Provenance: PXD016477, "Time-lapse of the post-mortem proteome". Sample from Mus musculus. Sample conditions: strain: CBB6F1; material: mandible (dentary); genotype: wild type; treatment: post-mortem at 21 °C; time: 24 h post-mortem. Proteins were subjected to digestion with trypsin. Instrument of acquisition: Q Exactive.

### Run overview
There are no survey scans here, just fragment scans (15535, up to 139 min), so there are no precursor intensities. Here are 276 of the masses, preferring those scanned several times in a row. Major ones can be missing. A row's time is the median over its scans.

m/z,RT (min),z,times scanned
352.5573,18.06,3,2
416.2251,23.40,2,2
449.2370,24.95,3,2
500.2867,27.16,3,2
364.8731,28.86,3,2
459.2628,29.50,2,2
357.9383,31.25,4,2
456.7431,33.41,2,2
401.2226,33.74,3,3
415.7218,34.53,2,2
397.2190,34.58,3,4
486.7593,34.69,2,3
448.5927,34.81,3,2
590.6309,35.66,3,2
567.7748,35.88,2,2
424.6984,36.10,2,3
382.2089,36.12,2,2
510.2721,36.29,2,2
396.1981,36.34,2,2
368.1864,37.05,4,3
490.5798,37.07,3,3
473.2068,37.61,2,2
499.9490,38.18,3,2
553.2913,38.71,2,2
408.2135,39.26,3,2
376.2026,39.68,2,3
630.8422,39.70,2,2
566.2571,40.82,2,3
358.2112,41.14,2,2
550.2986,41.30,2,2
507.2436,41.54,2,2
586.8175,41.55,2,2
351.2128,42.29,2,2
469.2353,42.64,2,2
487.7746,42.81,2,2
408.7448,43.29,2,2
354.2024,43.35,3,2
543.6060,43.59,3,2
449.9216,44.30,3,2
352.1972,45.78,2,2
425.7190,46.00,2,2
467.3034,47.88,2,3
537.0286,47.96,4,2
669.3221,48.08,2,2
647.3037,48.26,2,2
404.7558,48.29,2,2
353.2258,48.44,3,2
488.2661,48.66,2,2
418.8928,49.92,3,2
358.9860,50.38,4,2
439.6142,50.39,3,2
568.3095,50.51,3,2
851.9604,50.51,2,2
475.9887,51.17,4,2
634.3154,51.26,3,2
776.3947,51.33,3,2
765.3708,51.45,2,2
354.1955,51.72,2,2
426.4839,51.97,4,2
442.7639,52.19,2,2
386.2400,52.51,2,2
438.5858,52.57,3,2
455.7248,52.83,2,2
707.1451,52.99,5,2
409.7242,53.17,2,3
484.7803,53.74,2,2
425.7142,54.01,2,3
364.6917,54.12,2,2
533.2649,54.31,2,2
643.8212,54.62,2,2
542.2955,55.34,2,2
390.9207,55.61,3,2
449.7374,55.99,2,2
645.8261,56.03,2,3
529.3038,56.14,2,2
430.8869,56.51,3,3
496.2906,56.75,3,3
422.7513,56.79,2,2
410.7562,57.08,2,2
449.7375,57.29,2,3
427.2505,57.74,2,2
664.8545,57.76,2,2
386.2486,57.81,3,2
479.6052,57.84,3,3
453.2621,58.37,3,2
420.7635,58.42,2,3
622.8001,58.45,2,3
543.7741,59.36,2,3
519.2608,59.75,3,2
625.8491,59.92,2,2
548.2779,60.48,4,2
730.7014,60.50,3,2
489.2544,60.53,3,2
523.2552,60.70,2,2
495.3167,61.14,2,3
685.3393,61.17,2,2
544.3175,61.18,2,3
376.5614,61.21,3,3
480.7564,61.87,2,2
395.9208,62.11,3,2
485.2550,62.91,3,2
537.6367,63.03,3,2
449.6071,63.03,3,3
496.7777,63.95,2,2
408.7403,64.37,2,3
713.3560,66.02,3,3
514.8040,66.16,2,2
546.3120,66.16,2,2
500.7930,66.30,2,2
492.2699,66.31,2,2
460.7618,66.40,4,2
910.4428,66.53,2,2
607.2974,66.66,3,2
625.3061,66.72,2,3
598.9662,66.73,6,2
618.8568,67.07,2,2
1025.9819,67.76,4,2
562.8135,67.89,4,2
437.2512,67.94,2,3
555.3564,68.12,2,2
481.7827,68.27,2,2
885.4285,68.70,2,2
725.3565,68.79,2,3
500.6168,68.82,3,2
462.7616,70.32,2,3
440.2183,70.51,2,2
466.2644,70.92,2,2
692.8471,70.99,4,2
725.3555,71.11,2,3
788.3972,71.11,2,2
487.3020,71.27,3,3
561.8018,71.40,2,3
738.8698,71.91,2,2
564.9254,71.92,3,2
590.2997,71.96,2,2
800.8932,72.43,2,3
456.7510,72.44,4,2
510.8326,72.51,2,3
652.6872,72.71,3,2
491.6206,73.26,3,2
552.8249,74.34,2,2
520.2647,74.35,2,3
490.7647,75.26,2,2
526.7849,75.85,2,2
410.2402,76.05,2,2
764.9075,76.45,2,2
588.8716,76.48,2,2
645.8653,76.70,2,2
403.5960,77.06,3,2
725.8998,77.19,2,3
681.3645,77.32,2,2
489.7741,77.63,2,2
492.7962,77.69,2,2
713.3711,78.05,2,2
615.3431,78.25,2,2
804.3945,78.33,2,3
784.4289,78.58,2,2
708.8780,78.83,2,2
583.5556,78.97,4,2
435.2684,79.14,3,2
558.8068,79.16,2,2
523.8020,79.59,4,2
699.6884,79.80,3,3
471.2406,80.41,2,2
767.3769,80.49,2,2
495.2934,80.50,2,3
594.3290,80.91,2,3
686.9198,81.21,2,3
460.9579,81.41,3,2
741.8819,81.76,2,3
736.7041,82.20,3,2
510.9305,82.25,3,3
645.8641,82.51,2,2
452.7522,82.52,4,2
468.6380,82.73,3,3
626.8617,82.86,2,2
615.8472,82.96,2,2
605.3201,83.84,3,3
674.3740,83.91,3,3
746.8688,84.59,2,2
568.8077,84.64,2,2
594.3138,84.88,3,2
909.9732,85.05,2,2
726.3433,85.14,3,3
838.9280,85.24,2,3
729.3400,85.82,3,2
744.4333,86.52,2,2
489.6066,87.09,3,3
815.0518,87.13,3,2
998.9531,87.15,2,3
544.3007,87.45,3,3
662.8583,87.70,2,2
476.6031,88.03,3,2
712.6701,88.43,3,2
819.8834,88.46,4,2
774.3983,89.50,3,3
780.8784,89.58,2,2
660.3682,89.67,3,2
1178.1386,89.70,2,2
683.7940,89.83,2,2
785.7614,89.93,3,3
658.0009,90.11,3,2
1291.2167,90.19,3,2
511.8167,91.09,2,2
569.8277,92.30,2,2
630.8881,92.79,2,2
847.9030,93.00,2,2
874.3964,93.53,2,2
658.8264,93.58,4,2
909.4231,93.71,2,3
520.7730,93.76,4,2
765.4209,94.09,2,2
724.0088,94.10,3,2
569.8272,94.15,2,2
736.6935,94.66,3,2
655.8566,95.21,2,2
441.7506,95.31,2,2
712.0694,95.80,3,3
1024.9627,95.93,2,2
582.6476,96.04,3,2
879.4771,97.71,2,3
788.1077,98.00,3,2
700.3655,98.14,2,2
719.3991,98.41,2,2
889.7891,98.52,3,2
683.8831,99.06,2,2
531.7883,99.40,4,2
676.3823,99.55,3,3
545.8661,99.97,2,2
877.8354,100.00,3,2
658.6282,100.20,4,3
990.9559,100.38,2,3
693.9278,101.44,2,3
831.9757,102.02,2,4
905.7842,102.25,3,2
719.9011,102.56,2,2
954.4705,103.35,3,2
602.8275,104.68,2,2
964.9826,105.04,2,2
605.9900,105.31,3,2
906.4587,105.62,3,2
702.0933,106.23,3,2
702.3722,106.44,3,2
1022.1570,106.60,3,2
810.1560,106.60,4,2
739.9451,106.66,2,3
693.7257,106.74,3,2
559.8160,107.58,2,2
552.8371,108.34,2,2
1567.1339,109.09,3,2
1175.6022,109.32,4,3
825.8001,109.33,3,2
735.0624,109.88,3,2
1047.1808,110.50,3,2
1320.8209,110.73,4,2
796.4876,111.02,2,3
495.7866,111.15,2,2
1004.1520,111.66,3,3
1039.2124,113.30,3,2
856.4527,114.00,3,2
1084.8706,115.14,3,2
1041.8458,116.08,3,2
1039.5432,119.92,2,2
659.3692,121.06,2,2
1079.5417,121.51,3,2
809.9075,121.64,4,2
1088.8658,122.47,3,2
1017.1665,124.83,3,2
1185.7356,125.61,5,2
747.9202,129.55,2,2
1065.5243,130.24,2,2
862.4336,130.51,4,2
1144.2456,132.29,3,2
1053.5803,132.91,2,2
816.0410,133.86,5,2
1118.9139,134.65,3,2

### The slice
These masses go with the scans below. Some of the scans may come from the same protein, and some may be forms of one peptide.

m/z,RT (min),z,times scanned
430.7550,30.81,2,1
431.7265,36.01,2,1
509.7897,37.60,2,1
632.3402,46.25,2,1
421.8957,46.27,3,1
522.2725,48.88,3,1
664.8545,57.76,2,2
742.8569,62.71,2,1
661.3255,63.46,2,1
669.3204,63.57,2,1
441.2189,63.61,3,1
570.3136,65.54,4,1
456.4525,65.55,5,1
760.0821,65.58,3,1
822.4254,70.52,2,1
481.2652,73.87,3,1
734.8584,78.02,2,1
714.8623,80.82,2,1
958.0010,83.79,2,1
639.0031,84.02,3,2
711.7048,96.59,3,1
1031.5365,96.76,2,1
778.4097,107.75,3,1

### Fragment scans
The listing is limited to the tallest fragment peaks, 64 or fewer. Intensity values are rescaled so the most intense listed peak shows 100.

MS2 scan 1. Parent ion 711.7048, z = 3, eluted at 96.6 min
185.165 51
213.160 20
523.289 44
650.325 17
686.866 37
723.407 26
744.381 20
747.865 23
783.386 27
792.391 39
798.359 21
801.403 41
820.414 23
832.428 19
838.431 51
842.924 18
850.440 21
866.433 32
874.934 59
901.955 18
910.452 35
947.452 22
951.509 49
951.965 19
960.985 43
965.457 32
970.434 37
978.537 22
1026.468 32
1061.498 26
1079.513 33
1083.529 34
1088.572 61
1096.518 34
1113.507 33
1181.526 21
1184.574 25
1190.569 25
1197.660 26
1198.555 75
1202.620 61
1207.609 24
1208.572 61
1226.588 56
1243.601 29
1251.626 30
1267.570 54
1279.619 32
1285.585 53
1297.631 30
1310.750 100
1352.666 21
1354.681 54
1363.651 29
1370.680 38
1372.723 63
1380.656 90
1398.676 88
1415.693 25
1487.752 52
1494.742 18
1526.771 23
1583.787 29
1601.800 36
Peptide candidates:
1. VITAFNDGLNHLDSLKGTFA [99%]
From: Hemoglobin subunit beta-1 (Hbb-b1, P02088) (or a close relative)
Peaks accounted for: 1372.723 [y13], 1088.572 [y10], 1202.620 [y11], 874.934 [y16^2+], 1487.752 [y14], 838.431 [y8], 185.165 [a2], 951.509 [y9], 523.289 [y5], 960.985 [y18^2+], 801.403 [y15^2+], 792.391 [y15-H2O^2+], 686.866 [y13^2+], 1601.800 [y15], 910.452 [y17^2+], 1583.787 [y15-H2O], 723.407 [y7], 820.414 [y8-H2O], 744.381 [y14^2+], 213.160 [b2], 951.965 [y18-H2O^2+]

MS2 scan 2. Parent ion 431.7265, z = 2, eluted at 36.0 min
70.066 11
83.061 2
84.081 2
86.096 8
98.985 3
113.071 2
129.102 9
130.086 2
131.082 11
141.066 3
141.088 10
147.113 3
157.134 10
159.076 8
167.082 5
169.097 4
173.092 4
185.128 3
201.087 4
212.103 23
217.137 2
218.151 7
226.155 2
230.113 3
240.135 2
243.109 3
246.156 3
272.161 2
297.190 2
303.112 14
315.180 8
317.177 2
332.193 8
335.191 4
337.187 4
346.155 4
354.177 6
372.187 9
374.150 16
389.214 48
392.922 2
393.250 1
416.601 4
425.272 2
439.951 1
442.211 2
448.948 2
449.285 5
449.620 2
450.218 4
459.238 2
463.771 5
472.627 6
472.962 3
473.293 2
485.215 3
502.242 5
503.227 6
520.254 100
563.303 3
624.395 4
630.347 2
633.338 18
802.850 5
Peptide candidates:
1. ASAIMGNAK [99%]
From: Hemoglobin subunit beta-1 (Hbb-b1, P02088) (or a close relative)
Peaks accounted for: 520.254 [y5], 389.214 [y4], 212.103 [b3-H2O], 633.338 [y6], 374.150 [int(MGNA)], 303.112 [int(MGN)], 131.082 [a2], 157.134 [int(AI-CO)], 129.102 [y1-H2O], 372.187 [y4-NH3], 86.096 [imm(L/I)], 159.076 [b2], 332.193 [y3], 218.151 [y2], 503.227 [y5-NH3], 147.113 [y1], 230.113 [b3], 185.128 [int(AI)], 243.109 [int(GNA)], 141.066 [b2-H2O], 317.177 [y6^2+], 84.081 [imm(K-NH3)], 272.161 [int(SAI)], 130.086 [y1-NH3]

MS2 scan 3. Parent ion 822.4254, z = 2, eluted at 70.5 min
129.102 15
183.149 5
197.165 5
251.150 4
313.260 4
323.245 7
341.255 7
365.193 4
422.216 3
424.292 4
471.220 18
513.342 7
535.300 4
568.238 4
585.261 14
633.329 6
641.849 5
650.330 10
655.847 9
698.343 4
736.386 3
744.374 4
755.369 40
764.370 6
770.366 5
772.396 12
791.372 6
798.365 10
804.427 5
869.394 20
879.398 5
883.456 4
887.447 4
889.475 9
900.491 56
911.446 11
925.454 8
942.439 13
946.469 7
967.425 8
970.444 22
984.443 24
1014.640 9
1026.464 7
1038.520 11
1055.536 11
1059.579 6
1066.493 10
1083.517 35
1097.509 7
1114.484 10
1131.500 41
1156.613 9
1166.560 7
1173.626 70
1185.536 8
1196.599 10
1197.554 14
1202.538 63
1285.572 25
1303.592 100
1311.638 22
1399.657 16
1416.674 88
Peptide candidates:
1. KVITAFNDGLNHLDS [99%]
From: Hemoglobin subunit beta-1 (Hbb-b1, P02088) (or a close relative)
Peaks accounted for: 1303.592 [y12], 1416.674 [y13], 1173.626 [b11], 1202.538 [y11], 1131.500 [y10], 755.369 [y7], 1285.572 [y12-H2O], 984.443 [y9], 471.220 [y4], 1399.657 [y13-NH3], 585.261 [y5], 1114.484 [y10-NH3], 655.847 [b12^2+], 1156.613 [b11-NH3], 889.475 [b8], 967.425 [y9-NH3], 1185.536 [y11-NH3], 513.342 [b5], 323.245 [b3-H2O], 341.255 [b3], 1059.579 [b10], 313.260 [a3], 365.193 [int(LNH)], 568.238 [y5-NH3], 698.343 [y6], 251.150 [int(HL)], 424.292 [b4-H2O], 422.216 [int(GLNH)]

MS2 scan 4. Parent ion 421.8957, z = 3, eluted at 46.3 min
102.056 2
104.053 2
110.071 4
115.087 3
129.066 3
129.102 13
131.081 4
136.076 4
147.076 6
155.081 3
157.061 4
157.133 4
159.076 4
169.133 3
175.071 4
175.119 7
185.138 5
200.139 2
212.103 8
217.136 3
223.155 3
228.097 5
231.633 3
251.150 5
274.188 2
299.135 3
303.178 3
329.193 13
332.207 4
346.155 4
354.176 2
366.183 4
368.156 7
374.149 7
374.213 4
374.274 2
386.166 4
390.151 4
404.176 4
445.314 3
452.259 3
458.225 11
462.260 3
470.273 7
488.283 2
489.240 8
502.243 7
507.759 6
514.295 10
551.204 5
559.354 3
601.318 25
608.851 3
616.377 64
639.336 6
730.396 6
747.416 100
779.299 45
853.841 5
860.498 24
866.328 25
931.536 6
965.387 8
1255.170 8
Peptide candidates:
1. SSASAIMGNAKVK [99%]
From: Hemoglobin subunit beta-1 (Hbb-b1, P02088) (or a close relative)
Peaks accounted for: 747.416 [y7], 616.377 [y6], 860.498 [y8], 129.102 [y1-H2O], 374.149 [int(MGNA)], 931.536 [y9], 147.076 [a2], 730.396 [y7-NH3], 228.097 [b3-H2O], 404.176 [b5], 159.076 [int(SA)], 386.166 [b5-H2O], 157.061 [b2-H2O], 175.071 [b2], 374.213 [y7^2+], 131.081 [int(SA-CO)], 559.354 [y5], 445.314 [y4], 200.139 [int(AK)], 104.053 [imm(M)], 374.274 [y3]

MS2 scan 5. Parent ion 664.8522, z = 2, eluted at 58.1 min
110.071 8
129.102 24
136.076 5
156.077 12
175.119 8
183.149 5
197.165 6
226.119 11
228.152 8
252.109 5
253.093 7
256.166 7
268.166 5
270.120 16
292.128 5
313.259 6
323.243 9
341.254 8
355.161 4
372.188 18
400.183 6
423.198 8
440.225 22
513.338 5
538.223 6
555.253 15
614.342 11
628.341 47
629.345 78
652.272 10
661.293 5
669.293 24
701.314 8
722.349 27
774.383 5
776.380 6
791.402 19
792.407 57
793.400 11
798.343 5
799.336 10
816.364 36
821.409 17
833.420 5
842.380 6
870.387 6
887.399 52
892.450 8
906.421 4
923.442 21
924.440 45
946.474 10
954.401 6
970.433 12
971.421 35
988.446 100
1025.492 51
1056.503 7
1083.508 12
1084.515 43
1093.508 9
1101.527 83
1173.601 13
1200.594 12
Against scan 3, the neutral mass is about 315.15 Da lighter. Recurring here: scan 3's b3 and b5. Shifted by that mass: scan 3's y4 to 156.077 (y1 here), y5 to 270.120 (y2 here), y7 to 440.225 (y4 here), y9 to 669.293 (y6 here), y10 to 816.364 (y7 here).
Peptide candidates:
1. KVITAFNDGLNH [99%]
From: Hemoglobin subunit beta-1 (Hbb-b1, P02088) (or a close relative)
Peaks accounted for: 988.446 [y9], 1101.527 [y10], 887.399 [y8], 1084.515 [y10-NH3], 816.364 [y7], 971.421 [y9-NH3], 669.293 [y6], 440.225 [y4], 270.120 [y2], 555.253 [y5], 970.433 [y9-H2O], 1083.508 [y10-H2O], 156.077 [y1], 1200.594 [y11], 652.272 [y6-NH3], 799.336 [y7-NH3], 323.243 [b3-H2O], 110.071 [imm(H)], 341.254 [b3], 423.198 [y4-NH3], 253.093 [y2-NH3], 313.259 [a3], 400.183 [int(NDGL)], 538.223 [y5-NH3], 513.338 [b5], 252.109 [y2-H2O], 798.343 [y7-H2O]

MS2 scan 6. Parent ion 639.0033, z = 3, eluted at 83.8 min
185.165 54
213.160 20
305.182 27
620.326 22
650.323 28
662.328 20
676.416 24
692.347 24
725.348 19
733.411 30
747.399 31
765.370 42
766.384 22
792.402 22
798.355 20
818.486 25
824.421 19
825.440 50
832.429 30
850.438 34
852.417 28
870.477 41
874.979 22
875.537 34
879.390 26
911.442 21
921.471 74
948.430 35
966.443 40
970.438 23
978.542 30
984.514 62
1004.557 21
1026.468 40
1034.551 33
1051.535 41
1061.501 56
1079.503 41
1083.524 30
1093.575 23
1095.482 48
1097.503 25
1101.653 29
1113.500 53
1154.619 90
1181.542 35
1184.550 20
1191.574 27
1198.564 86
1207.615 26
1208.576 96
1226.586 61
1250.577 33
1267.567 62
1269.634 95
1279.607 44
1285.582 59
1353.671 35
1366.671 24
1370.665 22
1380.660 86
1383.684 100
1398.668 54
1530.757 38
Against scan 1, the neutral mass is about 218.10 Da lighter. Shared peaks include scan 1's b2. Shifted by that mass: that scan's y5 to 305.182 (y3 here), y8 to 620.326 (y6 here), y9 to 733.411 (y7 here), y10 to 870.477 (y8 here), y11 to 984.514 (y9 here).
Peptide candidates:
1. VITAFNDGLNHLDSLKGT [99%]
From: Hemoglobin subunit beta-1 (Hbb-b1, P02088) (or a close relative)
Peaks accounted for: 1383.684 [y13], 1269.634 [y12], 1154.619 [y11], 984.514 [y9], 185.165 [a2], 870.477 [y8], 1530.757 [y14], 733.411 [y7], 305.182 [y3], 1366.671 [y13-NH3], 692.347 [y13^2+], 792.402 [y15-H2O^2+], 620.326 [y6], 213.160 [b2]

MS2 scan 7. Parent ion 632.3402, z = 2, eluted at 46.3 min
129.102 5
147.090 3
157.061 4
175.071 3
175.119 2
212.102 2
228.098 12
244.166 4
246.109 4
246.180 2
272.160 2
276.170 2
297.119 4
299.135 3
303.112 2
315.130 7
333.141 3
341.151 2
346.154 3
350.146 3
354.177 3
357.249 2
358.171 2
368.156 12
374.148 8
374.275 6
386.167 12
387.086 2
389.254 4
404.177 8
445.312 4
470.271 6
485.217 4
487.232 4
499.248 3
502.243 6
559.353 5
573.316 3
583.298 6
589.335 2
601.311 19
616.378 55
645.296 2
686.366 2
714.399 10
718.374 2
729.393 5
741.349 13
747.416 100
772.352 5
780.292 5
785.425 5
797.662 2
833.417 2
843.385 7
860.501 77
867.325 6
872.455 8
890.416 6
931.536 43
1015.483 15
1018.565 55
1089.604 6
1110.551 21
Same neutral mass as scan 4, at another charge and at about the same time. The peaks in common include scan 4's b5, y3, y4, y5, y6, y7, y8 and y9.
Peptide candidates:
1. SSASAIMGNAKVK [99%]
From: Hemoglobin subunit beta-1 (Hbb-b1, P02088) (or a close relative)
Peaks accounted for: 747.416 [y7], 860.501 [y8], 1018.565 [y10], 616.378 [y6], 931.536 [y9], 228.098 [b3-H2O], 386.167 [b5-H2O], 374.148 [int(MGNA)], 404.177 [b5], 315.130 [b4-H2O], 1089.604 [y11], 374.275 [y3], 559.353 [y5], 129.102 [y1-H2O], 445.312 [y4], 157.061 [b2-H2O], 246.109 [b3], 499.248 [b6-H2O], 175.071 [b2], 333.141 [b4], 303.112 [int(MGN)], 246.180 [y2], 272.160 [int(SAI)], 357.249 [y3-NH3]

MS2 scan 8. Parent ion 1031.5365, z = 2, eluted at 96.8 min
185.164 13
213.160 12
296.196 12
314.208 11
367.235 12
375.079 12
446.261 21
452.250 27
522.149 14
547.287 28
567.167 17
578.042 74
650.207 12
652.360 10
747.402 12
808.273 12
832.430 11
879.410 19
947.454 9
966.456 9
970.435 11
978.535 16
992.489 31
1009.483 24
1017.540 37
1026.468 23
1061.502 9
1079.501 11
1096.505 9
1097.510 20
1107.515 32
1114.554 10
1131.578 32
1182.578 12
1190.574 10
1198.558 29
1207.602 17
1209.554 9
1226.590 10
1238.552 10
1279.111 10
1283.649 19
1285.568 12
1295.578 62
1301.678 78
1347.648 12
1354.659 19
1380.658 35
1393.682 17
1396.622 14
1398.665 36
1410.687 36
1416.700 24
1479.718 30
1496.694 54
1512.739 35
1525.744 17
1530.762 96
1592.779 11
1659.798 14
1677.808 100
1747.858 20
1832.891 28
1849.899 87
Relative to scan 1, this peptide measures about 71.03 Da lighter. Recurring here: scan 1's b2. Moved by the same mass: that scan's y5 to 452.250 (y4 here), y7 to 652.360 (y6 here), y10 to 1017.540 (y9 here), y11 to 1131.578 (y10 here), y13 to 1301.678 (y12 here).
Peptide candidates:
1. VITAFNDGLNHLDSLKGTF [99%]
From: Hemoglobin subunit beta-1 (Hbb-b1, P02088) (or a close relative)
Peaks accounted for: 1677.808 [y15], 1530.762 [y14], 1849.899 [y17], 1301.678 [y12], 1017.540 [y9], 1410.687 [b13], 1512.739 [y14-H2O], 1131.578 [y10], 1479.718 [b14-H2O], 1832.891 [y17-NH3], 452.250 [y4], 1416.700 [y13], 1283.649 [y12-H2O], 1393.682 [b13-NH3], 1659.798 [y15-H2O], 185.164 [a2], 367.235 [b4-H2O], 1182.578 [b11], 296.196 [b3-H2O], 213.160 [b2], 314.208 [b3], 1592.779 [b15-H2O], 652.360 [y6], 1114.554 [y10-NH3]

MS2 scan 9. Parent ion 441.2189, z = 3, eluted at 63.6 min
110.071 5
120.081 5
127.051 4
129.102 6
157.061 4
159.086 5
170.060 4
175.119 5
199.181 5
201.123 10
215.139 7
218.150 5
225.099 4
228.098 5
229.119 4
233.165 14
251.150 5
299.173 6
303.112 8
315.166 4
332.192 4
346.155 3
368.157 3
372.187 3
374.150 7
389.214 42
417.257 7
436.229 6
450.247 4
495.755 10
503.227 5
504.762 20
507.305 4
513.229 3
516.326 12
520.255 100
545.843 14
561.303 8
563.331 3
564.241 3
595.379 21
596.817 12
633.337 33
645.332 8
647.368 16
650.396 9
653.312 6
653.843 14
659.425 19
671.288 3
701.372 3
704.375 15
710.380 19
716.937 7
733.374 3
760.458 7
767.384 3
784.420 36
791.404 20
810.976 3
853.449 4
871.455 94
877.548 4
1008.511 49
Relative to scan 2, the neutral mass is about 459.20 Da heavier. Recurring here: scan 2's y2, y3, y4, y5 and y6.
Peptide candidates:
1. GDLSSASAIMGNAK [99%]
From: Hemoglobin subunit beta-1 (Hbb-b1, P02088) (or a close relative)
Peaks accounted for: 520.255 [y5], 389.214 [y4], 633.337 [y6], 791.404 [y8], 704.375 [y7], 201.123 [y2-NH3], 303.112 [int(MGN)], 374.150 [int(MGNA)], 129.102 [y1-H2O], 503.227 [y5-NH3], 218.150 [y2], 332.192 [y3], 315.166 [y3-NH3], 372.187 [y4-NH3], 513.229 [b6-H2O]

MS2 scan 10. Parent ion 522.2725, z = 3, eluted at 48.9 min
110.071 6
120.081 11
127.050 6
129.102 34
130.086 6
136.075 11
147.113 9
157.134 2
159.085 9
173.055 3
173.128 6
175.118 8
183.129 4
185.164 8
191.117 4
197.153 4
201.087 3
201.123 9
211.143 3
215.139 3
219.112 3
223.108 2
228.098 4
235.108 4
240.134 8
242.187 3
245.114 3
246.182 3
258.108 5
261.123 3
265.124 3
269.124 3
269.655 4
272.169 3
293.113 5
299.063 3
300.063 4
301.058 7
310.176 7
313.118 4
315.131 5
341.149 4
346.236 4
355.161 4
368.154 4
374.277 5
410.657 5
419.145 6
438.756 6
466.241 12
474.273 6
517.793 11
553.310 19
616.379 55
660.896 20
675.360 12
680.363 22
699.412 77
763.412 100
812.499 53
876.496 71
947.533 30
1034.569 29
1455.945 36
Against scan 9, the neutral mass is about 243.16 Da heavier. Moved by the same mass: that scan's y5 to 763.412 (y7 here), y6 to 876.496 (y8 here), y7 to 947.533 (y9 here), y8 to 1034.569 (y10 here).
Peptide candidates:
1. GDLSSASAIM(+15.99)GNAKVK [99%]
From: Hemoglobin subunit beta-1 (Hbb-b1, P02088) (or a close relative)
Peaks accounted for: 763.412 [y7], 699.412 [y7-CH4SO], 876.496 [y8], 616.379 [y6], 812.499 [y8-CH4SO], 129.102 [y1-H2O], 947.533 [y9], 1034.569 [y10], 553.310 [y11^2+], 517.793 [y10^2+], 147.113 [y1], 201.123 [int(LS)], 474.273 [y9^2+], 130.086 [y1-NH3], 438.756 [y8^2+], 173.128 [int(LS-CO)], 374.277 [y3], 355.161 [b4-H2O], 246.182 [y2], 173.055 [b2]

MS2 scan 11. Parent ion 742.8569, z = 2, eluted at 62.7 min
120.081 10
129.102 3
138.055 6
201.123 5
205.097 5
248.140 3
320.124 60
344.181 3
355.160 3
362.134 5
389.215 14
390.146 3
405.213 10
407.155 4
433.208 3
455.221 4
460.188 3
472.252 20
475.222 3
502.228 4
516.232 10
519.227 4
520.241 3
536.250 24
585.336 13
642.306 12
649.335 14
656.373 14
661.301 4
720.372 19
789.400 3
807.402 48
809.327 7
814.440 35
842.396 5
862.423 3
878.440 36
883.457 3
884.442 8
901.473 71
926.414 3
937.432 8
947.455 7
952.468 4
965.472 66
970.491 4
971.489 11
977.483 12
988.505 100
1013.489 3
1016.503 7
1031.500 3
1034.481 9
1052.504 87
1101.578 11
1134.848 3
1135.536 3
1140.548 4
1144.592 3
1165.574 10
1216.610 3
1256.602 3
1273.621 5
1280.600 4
Peptide candidates:
1. FGDLSSASAIM(+15.99)GNAK [99%]
From: Hemoglobin subunit beta-1 (Hbb-b1, P02088) (or a close relative)
Peaks accounted for: 988.505 [y11-CH4SO], 1052.504 [y11], 901.473 [y10-CH4SO], 965.472 [y10], 320.124 [b3], 807.402 [y8], 878.440 [y9], 814.440 [y9-CH4SO], 536.250 [y5], 472.252 [y5-CH4SO], 720.372 [y7], 649.335 [y6], 389.215 [y4], 656.373 [y7-CH4SO], 585.336 [y6-CH4SO], 405.213 [a4], 120.081 [imm(F)], 947.455 [y10-H2O], 205.097 [b2], 201.123 [y2-NH3], 519.227 [y5-NH3], 502.228 [b5-H2O], 433.208 [b4], 390.146 [int(M(+15.99)GNA)], 129.102 [y1-H2O], 1216.610 [y13-CH4SO], 520.241 [b5], 789.400 [y8-H2O]

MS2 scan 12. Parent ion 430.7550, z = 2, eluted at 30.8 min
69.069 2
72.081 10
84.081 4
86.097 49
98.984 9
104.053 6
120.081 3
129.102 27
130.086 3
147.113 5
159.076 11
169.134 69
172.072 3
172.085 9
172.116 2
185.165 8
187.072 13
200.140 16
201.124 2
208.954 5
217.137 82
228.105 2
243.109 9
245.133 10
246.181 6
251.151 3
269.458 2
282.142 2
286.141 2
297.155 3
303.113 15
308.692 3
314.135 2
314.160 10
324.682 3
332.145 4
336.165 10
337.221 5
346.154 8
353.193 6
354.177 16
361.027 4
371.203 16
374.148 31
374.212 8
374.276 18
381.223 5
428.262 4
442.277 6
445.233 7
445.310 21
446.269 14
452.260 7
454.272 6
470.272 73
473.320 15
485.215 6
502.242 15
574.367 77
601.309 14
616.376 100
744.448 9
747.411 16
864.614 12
Relative to scan 4, the neutral mass is about 403.17 Da lighter. Recurring here: scan 4's y3, y4, y6, y7 and y7^2+.
Peptide candidates:
1. IMGNAKVK [99%]
From: Hemoglobin subunit beta-1 (Hbb-b1, P02088) (or a close relative)
Peaks accounted for: 616.376 [y6], 217.137 [a2], 86.097 [imm(L/I)], 374.148 [int(MGNA)], 129.102 [y1-H2O], 445.310 [y4], 374.276 [y3], 747.411 [y7], 371.203 [int(GNAK)], 303.113 [int(MGN)], 245.133 [b2], 72.081 [imm(V)], 243.109 [int(GNA)], 374.212 [y7^2+], 104.053 [imm(M)], 246.181 [y2], 147.113 [y1], 84.081 [imm(K-NH3)], 130.086 [y1-NH3], 308.692 [y6^2+]

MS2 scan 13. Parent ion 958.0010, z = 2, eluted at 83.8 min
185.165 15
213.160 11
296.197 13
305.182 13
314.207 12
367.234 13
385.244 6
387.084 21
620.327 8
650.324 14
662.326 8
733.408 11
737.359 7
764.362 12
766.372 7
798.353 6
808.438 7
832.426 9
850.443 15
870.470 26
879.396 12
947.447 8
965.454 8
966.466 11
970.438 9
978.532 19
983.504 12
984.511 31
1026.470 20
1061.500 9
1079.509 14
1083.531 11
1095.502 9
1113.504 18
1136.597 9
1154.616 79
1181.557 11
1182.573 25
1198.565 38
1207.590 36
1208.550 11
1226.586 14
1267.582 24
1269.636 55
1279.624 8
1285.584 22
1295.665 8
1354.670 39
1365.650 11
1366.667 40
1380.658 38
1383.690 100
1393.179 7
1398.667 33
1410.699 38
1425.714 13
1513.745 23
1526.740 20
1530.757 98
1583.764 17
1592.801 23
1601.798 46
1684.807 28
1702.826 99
Same neutral mass as scan 6, in a different charge state and at about the same time. Recurring here: scan 6's y6, y7, y8, y9, y11, y12, y13 and y14.
Peptide candidates:
1. VITAFNDGLNHLDSLKGT [99%]
From: Hemoglobin subunit beta-1 (Hbb-b1, P02088) (or a close relative)
Peaks accounted for: 1383.690 [y13], 1702.826 [y16], 1530.757 [y14], 1154.616 [y11], 1269.636 [y12], 1601.798 [y15], 1366.667 [y13-NH3], 1410.699 [b13], 984.511 [y9], 870.470 [y8], 1592.801 [b15-H2O], 185.165 [a2], 305.182 [y3], 367.234 [b4-H2O], 296.197 [b3-H2O], 314.207 [b3], 733.408 [y7], 213.160 [b2], 1136.597 [y11-H2O], 620.327 [y6], 1295.665 [b12], 385.244 [b4]

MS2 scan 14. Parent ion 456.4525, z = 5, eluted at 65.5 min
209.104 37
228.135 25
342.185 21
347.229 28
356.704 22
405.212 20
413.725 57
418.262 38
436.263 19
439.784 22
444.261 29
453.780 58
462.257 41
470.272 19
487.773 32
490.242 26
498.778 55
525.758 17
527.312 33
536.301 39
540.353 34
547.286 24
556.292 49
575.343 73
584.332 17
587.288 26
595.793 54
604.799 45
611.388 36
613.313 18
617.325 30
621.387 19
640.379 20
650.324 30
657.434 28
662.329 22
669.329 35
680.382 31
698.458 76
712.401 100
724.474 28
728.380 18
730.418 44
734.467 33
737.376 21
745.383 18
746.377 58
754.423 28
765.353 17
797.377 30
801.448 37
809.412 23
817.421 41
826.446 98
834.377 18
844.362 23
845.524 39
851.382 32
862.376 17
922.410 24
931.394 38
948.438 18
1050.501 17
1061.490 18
Peptide candidates:
1. AHGKKVITAFNDGLNHLDSLK [99%]
From: Hemoglobin subunit beta-1 (Hbb-b1, P02088) (or a close relative)
Peaks accounted for: 712.401 [y6], 826.446 [y7], 575.343 [y5], 453.780 [b9^2+], 413.725 [y7^2+], 498.778 [y9^2+], 556.292 [y10^2+], 604.799 [y11-NH3^2+], 462.257 [y4], 418.262 [b8^2+], 209.104 [b2], 527.312 [b10^2+], 734.467 [b7], 347.229 [y3], 228.135 [int(LN)], 547.286 [y10-H2O^2+], 809.412 [y7-NH3], 356.704 [y6^2+], 405.212 [y7-NH3^2+], 470.272 [y8^2+], 621.387 [b6], 613.313 [y11^2+], 584.332 [b11^2+]

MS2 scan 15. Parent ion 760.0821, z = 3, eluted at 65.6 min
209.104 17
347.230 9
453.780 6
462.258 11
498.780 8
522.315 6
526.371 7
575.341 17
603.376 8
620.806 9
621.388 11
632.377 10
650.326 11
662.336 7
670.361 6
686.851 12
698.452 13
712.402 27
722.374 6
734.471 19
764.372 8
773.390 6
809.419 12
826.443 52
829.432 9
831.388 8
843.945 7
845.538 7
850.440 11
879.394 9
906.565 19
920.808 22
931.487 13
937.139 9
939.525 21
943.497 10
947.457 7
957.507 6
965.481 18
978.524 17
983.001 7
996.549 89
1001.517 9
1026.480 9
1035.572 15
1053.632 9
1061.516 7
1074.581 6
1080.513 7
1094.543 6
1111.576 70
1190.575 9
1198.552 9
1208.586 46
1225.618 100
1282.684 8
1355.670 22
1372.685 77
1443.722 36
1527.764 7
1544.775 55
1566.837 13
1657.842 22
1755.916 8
The same neutral mass as scan 14, at another charge and at about the same time. The peaks in common include that scan's b7, b9^2+, y3, y4, y5, y6, y7 and y9^2+.
Peptide candidates:
1. AHGKKVITAFNDGLNHLDSLK [99%]
From: Hemoglobin subunit beta-1 (Hbb-b1, P02088) (or a close relative)
Peaks accounted for: 1225.618 [y11], 996.549 [y9], 1372.685 [y12], 1111.576 [y10], 1544.775 [y14], 826.443 [y7], 1208.586 [y11-NH3], 1443.722 [y13], 712.402 [y6], 1657.842 [y15], 1355.670 [y12-NH3], 939.525 [y8], 906.565 [b9], 734.471 [b7], 575.341 [y5], 209.104 [b2], 1035.572 [y19^2+], 1566.837 [b15], 686.851 [y12^2+], 809.419 [y7-NH3], 462.258 [y4], 621.388 [b6], 829.432 [y15^2+], 1001.517 [b19-NH3^2+], 1053.632 [b10], 347.230 [y3], 764.372 [y14-NH3^2+], 498.780 [y9^2+], 603.376 [b6-H2O], 1282.684 [b12], 843.945 [b16-NH3^2+], 1527.764 [y14-NH3], 1094.543 [y10-NH3], 522.315 [b5], 722.374 [y13^2+], 453.780 [b9^2+], 957.507 [b18-H2O^2+], 670.361 [b13^2+]

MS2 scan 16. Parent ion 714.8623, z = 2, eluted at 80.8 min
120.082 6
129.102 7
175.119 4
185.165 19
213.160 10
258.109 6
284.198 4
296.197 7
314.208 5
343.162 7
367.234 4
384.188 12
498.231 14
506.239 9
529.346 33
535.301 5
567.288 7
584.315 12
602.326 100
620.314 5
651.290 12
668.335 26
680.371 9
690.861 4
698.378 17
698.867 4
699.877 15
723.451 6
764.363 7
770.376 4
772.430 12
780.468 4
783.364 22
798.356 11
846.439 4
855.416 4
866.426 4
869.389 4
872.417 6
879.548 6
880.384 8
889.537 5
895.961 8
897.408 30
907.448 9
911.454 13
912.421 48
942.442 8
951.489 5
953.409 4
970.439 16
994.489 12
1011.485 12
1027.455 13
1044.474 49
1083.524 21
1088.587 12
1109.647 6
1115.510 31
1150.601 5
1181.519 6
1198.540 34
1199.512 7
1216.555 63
Compared with scan 13, the neutral mass is about 486.28 Da lighter. Shared peaks include scan 13's b2 and b3. Shifted by that mass: scan 13's y8 to 384.188 (y3 here), y9 to 498.231 (y4 here), y11 to 668.335 (y6 here), y12 to 783.364 (y7 here), y13 to 897.408 (y8 here).
Peptide candidates:
1. VITAFNDGLNHLD [99%]
From: Hemoglobin subunit beta-1 (Hbb-b1, P02088) (or a close relative)
Peaks accounted for: 1216.555 [y11], 1044.474 [y9], 1198.540 [y11-H2O], 1115.510 [y10], 897.408 [y8], 668.335 [y6], 783.364 [y7], 185.165 [a2], 498.231 [y4], 1027.455 [y9-NH3], 384.188 [y3], 213.160 [b2], 880.384 [y8-NH3], 296.197 [b3-H2O], 120.082 [imm(F)], 314.208 [b3], 367.234 [b4-H2O]

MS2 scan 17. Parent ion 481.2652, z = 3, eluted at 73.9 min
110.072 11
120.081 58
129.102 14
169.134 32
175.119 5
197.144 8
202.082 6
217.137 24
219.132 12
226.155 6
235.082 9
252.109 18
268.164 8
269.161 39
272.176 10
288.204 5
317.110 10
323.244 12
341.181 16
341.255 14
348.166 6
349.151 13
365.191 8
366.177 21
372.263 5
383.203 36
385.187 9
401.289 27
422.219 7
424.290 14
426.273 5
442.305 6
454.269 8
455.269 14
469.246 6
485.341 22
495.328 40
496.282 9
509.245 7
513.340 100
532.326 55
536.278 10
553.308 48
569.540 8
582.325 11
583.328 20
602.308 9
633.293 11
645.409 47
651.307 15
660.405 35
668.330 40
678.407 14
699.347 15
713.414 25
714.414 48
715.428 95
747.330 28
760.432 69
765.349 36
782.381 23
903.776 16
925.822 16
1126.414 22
Against scan 5, this peptide measures about 113.08 Da heavier. The peaks in common include that scan's b3 and b5. Shifted by that mass: scan 5's y1 to 269.161 (y2 here), y2 to 383.203 (y3 here), y4 to 553.308 (y5 here), y5 to 668.330 (y6 here), y6 to 782.381 (y7 here).
Peptide candidates:
1. KVITAFNDGLNHL [99%]
From: Hemoglobin subunit beta-1 (Hbb-b1, P02088) (or a close relative)
Peaks accounted for: 513.340 [b5], 120.081 [imm(F)], 553.308 [y5], 495.328 [b5-H2O], 668.330 [y6], 269.161 [y2], 383.203 [y3], 765.349 [y7-NH3], 660.405 [b6], 782.381 [y7], 485.341 [a5], 366.177 [y3-NH3], 252.109 [int(NH)], 651.307 [y6-NH3], 424.290 [b4-H2O], 341.255 [b3], 323.244 [b3-H2O], 110.072 [imm(H)], 536.278 [y5-NH3], 496.282 [y4], 365.191 [y3-H2O], 442.305 [b4]

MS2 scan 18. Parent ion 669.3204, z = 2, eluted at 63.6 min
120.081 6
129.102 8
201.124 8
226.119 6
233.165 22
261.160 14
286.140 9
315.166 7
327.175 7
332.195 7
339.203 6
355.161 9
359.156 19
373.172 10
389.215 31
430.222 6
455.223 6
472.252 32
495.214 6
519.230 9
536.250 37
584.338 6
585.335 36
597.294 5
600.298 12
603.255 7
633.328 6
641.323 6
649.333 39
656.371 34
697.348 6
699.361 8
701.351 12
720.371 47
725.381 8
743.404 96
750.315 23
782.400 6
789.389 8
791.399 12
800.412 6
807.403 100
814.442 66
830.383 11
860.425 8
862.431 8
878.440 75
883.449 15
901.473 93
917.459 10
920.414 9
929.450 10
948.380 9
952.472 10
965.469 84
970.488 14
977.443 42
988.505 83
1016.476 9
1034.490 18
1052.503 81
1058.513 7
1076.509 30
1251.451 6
Compared with scan 9, this peptide measures about 15.99 Da heavier. The peaks in common include scan 9's y3 and y4. Shifted by that mass: that scan's y5 to 536.250, y6 to 649.333, y7 to 720.371, y8 to 807.403.
Peptide candidates:
1. GDLSSASAIM(+15.99)GNAK [99%]
From: Hemoglobin subunit beta-1 (Hbb-b1, P02088) (or a close relative)
Peaks accounted for: 807.403 [y8], 743.404 [y8-CH4SO], 901.473 [y10-CH4SO], 965.469 [y10], 988.505 [y11-CH4SO], 1052.503 [y11], 878.440 [y9], 814.442 [y9-CH4SO], 720.371 [y7], 649.333 [y6], 536.250 [y5], 585.335 [y6-CH4SO], 656.371 [y7-CH4SO], 472.252 [y5-CH4SO], 389.215 [y4], 1034.490 [y11-H2O], 373.172 [b4], 286.140 [b3], 355.161 [b4-H2O], 789.389 [y8-H2O], 860.425 [y9-H2O], 129.102 [y1-H2O], 201.124 [y2-NH3], 315.166 [y3-NH3], 332.195 [y3]

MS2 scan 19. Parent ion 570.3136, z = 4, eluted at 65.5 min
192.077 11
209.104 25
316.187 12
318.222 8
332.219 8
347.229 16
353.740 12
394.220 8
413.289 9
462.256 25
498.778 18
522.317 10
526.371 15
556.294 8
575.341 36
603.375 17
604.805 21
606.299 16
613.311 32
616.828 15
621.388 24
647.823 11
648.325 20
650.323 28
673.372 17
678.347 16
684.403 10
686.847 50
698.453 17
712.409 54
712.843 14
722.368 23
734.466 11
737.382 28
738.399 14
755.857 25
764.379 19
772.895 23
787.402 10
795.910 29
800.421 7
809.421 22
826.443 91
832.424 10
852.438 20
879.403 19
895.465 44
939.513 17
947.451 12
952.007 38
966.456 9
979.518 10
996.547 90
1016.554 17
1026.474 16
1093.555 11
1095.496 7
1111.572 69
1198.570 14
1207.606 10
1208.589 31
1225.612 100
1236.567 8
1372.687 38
Same neutral mass as scan 14, in a different charge state and at about the same time. The peaks in common include that scan's y3, y4, y5, y6, y7, y9^2+, y10^2+ and y11^2+.
Peptide candidates:
1. AHGKKVITAFNDGLNHLDSLK [99%]
From: Hemoglobin subunit beta-1 (Hbb-b1, P02088) (or a close relative)
Peaks accounted for: 1225.612 [y11], 826.443 [y7], 996.547 [y9], 1111.572 [y10], 712.409 [y6], 686.847 [y12^2+], 1372.687 [y12], 575.341 [y5], 613.311 [y11^2+], 1208.589 [y11-NH3], 462.256 [y4], 209.104 [b2], 621.388 [b6], 722.368 [y13^2+], 772.895 [y14^2+], 809.421 [y7-NH3], 604.805 [y11-NH3^2+], 852.438 [b16^2+], 764.379 [y14-NH3^2+], 498.778 [y9^2+], 939.513 [y8], 603.375 [b6-H2O], 678.347 [y12-NH3^2+], 347.229 [y3], 734.466 [b7], 1093.555 [y10-H2O], 1207.606 [y11-H2O], 979.518 [y9-NH3], 522.317 [b5], 413.289 [int(GKKV)], 556.294 [y10^2+], 394.220 [b4]

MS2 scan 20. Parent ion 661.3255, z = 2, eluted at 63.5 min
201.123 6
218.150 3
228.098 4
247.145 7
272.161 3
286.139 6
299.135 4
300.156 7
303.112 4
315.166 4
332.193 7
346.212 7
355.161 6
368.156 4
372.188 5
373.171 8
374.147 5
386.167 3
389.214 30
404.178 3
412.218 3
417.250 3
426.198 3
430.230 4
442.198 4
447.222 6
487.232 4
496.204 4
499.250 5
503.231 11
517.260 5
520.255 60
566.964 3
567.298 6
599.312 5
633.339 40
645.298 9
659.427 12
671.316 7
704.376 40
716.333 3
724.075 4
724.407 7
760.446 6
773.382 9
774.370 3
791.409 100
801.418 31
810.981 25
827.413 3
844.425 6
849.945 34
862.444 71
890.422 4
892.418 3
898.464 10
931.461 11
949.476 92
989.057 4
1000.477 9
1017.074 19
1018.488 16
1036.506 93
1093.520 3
The same neutral mass as scan 9, at another charge and at about the same time. Shared peaks include that scan's y2, y3, y4, y5, y6, y7 and y8.
Peptide candidates:
1. GDLSSASAIMGNAK [99%]
From: Hemoglobin subunit beta-1 (Hbb-b1, P02088) (or a close relative)
Peaks accounted for: 791.409 [y8], 1036.506 [y11], 949.476 [y10], 862.444 [y9], 520.255 [y5], 633.339 [y6], 704.376 [y7], 389.214 [y4], 503.231 [y5-NH3], 931.461 [y10-H2O], 373.171 [b4], 332.193 [y3], 286.139 [b3], 201.123 [y2-NH3], 355.161 [b4-H2O], 374.147 [int(MGNA)], 372.188 [y4-NH3], 315.166 [y3-NH3], 303.112 [int(MGN)], 218.150 [y2], 272.161 [int(SAI)]

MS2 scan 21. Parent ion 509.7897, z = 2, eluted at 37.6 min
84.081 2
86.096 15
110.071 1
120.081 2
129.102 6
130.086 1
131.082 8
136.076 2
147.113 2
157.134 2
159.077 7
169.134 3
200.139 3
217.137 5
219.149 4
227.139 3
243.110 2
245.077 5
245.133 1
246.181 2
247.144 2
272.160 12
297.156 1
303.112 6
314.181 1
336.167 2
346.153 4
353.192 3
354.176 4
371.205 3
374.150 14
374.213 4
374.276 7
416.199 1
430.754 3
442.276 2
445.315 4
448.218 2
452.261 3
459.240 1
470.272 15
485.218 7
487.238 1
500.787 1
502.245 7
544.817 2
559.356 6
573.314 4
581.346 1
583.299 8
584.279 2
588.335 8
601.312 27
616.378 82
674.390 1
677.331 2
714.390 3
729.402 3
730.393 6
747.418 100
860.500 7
Against scan 12, this peptide measures about 158.07 Da heavier. Shared peaks include that scan's y1, y2, y3, y4, y6, y7 and y7^2+.
Peptide candidates:
1. SAIMGNAKVK [99%]
From: Hemoglobin subunit beta-1 (Hbb-b1, P02088) (or a close relative)
Peaks accounted for: 747.418 [y7], 616.378 [y6], 86.096 [imm(L/I)], 374.150 [int(MGNA)], 272.160 [b3], 131.082 [a2], 860.500 [y8], 159.077 [b2], 374.276 [y3], 559.356 [y5], 129.102 [y1-H2O], 730.393 [y7-NH3], 303.112 [int(MGN)], 217.137 [int(IM-CO)], 374.213 [y7^2+], 445.315 [y4], 200.139 [int(AK)], 371.205 [int(GNAK)], 430.754 [y8^2+], 147.113 [y1], 243.110 [int(GNA)], 246.181 [y2], 84.081 [imm(K-NH3)], 314.181 [int(NAK)], 130.086 [y1-NH3], 245.133 [int(IM)], 500.787 [p-H2O^2+], 416.199 [int(IMGN)]

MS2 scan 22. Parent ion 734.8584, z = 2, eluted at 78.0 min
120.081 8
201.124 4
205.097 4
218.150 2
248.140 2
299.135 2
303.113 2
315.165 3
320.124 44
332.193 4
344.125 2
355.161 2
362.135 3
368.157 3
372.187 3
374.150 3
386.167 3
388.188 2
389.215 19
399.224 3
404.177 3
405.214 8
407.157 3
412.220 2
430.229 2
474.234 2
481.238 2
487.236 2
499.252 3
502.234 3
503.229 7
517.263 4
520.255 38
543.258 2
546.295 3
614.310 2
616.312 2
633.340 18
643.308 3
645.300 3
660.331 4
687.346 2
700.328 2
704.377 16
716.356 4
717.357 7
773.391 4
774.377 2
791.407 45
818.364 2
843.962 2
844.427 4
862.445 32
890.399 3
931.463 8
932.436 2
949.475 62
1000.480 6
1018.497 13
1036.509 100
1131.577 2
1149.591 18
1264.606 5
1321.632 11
Compared with scan 11, the neutral mass is about 16.00 Da lighter. Recurring here: that scan's b2, b3 and y4. Moved by the same mass: that scan's y5 to 520.255, y6 to 633.340, y7 to 704.377, y8 to 791.407, y9 to 862.445.
Peptide candidates:
1. FGDLSSASAIMGNAK [99%]
From: Hemoglobin subunit beta-1 (Hbb-b1, P02088) (or a close relative)
Peaks accounted for: 1036.509 [y11], 791.407 [y8], 320.124 [b3], 520.255 [y5], 862.445 [y9], 389.215 [y4], 1149.591 [y12], 633.340 [y6], 704.377 [y7], 1018.497 [y11-H2O], 1321.632 [y14], 120.081 [imm(F)], 503.229 [y5-NH3], 773.391 [y8-H2O], 205.097 [b2], 332.193 [y3], 201.124 [y2-NH3], 844.427 [y9-H2O], 374.150 [int(MGNA)], 372.187 [y4-NH3], 502.234 [b5-H2O], 315.165 [y3-NH3], 616.312 [y6-NH3], 687.346 [y7-NH3], 818.364 [b9-H2O], 218.150 [y2], 1131.577 [y12-H2O], 303.113 [int(MGN)], 774.377 [y8-NH3]

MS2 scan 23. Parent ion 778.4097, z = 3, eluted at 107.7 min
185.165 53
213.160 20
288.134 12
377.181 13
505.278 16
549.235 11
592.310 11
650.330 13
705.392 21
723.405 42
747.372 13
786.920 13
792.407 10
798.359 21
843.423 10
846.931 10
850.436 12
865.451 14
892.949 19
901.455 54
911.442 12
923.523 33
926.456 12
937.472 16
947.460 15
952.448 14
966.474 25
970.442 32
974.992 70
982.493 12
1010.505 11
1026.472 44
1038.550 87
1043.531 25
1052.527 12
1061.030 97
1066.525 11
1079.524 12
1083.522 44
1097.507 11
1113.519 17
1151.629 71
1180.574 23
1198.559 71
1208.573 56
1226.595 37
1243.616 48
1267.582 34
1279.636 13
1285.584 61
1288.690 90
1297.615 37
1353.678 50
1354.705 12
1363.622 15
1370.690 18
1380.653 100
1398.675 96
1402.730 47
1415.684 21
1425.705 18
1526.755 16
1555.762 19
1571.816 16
Compared with scan 1, this peptide measures about 200.11 Da heavier. Recurring here: scan 1's b2. Moved by the same mass: that scan's y5 to 723.405 (y7 here), y7 to 923.523 (y9 here), y8 to 1038.550 (y10 here), y9 to 1151.629 (y11 here), y10 to 1288.690 (y12 here).
Peptide candidates:
1. VITAFNDGLNHLDSLKGTFASL [99%]
From: Hemoglobin subunit beta-1 (Hbb-b1, P02088) (or a close relative)
Peaks accounted for: 1061.030 [y20^2+], 1288.690 [y12], 1038.550 [y10], 1151.629 [y11], 974.992 [y18^2+], 901.455 [y17^2+], 185.165 [a2], 1402.730 [y13], 723.405 [y7], 923.523 [y9], 966.474 [y18-NH3^2+], 705.392 [y7-H2O], 213.160 [b2], 892.949 [y17-NH3^2+], 786.920 [y15^2+], 377.181 [int(GTFA)], 1052.527 [y20-NH3^2+], 1010.505 [y19^2+]

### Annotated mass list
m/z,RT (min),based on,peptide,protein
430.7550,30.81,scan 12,IMGNAKVK,Hbb-b1 (or a close relative)
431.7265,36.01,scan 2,ASAIMGNAK,Hbb-b1 (or a close relative)
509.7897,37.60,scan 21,SAIMGNAKVK,Hbb-b1 (or a close relative)
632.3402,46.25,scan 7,SSASAIMGNAKVK,Hbb-b1 (or a close relative)
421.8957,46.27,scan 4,SSASAIMGNAKVK,Hbb-b1 (or a close relative)
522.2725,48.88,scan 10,GDLSSASAIM(+15.99)GNAKVK,Hbb-b1 (or a close relative)
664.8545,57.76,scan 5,KVITAFNDGLNH,Hbb-b1 (or a close relative)
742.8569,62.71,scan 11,FGDLSSASAIM(+15.99)GNAK,Hbb-b1 (or a close relative)
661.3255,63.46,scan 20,GDLSSASAIMGNAK,Hbb-b1 (or a close relative)
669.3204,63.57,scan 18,GDLSSASAIM(+15.99)GNAK,Hbb-b1 (or a close relative)
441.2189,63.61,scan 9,GDLSSASAIMGNAK,Hbb-b1 (or a close relative)
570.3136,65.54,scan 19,AHGKKVITAFNDGLNHLDSLK,Hbb-b1 (or a close relative)
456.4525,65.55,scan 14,AHGKKVITAFNDGLNHLDSLK,Hbb-b1 (or a close relative)
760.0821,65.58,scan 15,AHGKKVITAFNDGLNHLDSLK,Hbb-b1 (or a close relative)
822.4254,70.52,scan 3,KVITAFNDGLNHLDS,Hbb-b1 (or a close relative)
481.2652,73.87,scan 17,KVITAFNDGLNHL,Hbb-b1 (or a close relative)
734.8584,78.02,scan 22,FGDLSSASAIMGNAK,Hbb-b1 (or a close relative)
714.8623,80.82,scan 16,VITAFNDGLNHLD,Hbb-b1 (or a close relative)
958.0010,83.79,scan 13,VITAFNDGLNHLDSLKGT,Hbb-b1 (or a close relative)
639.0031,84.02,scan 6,VITAFNDGLNHLDSLKGT,Hbb-b1 (or a close relative)
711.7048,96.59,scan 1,VITAFNDGLNHLDSLKGTFA,Hbb-b1 (or a close relative)
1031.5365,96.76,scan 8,VITAFNDGLNHLDSLKGTF,Hbb-b1 (or a close relative)
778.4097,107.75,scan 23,VITAFNDGLNHLDSLKGTFASL,Hbb-b1 (or a close relative)

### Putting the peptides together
- Scans 1, 2, 3, 4, 5, 6, 7, 8, 9, 10, 11, 12, 13, 14, 15, 16, 17, 18, 19, 20, 21, 22 and 23: 16 peptides of Hemoglobin subunit beta-1 (Hbb-b1, P02088). These scans cover residues 46-89 of its 147 residues.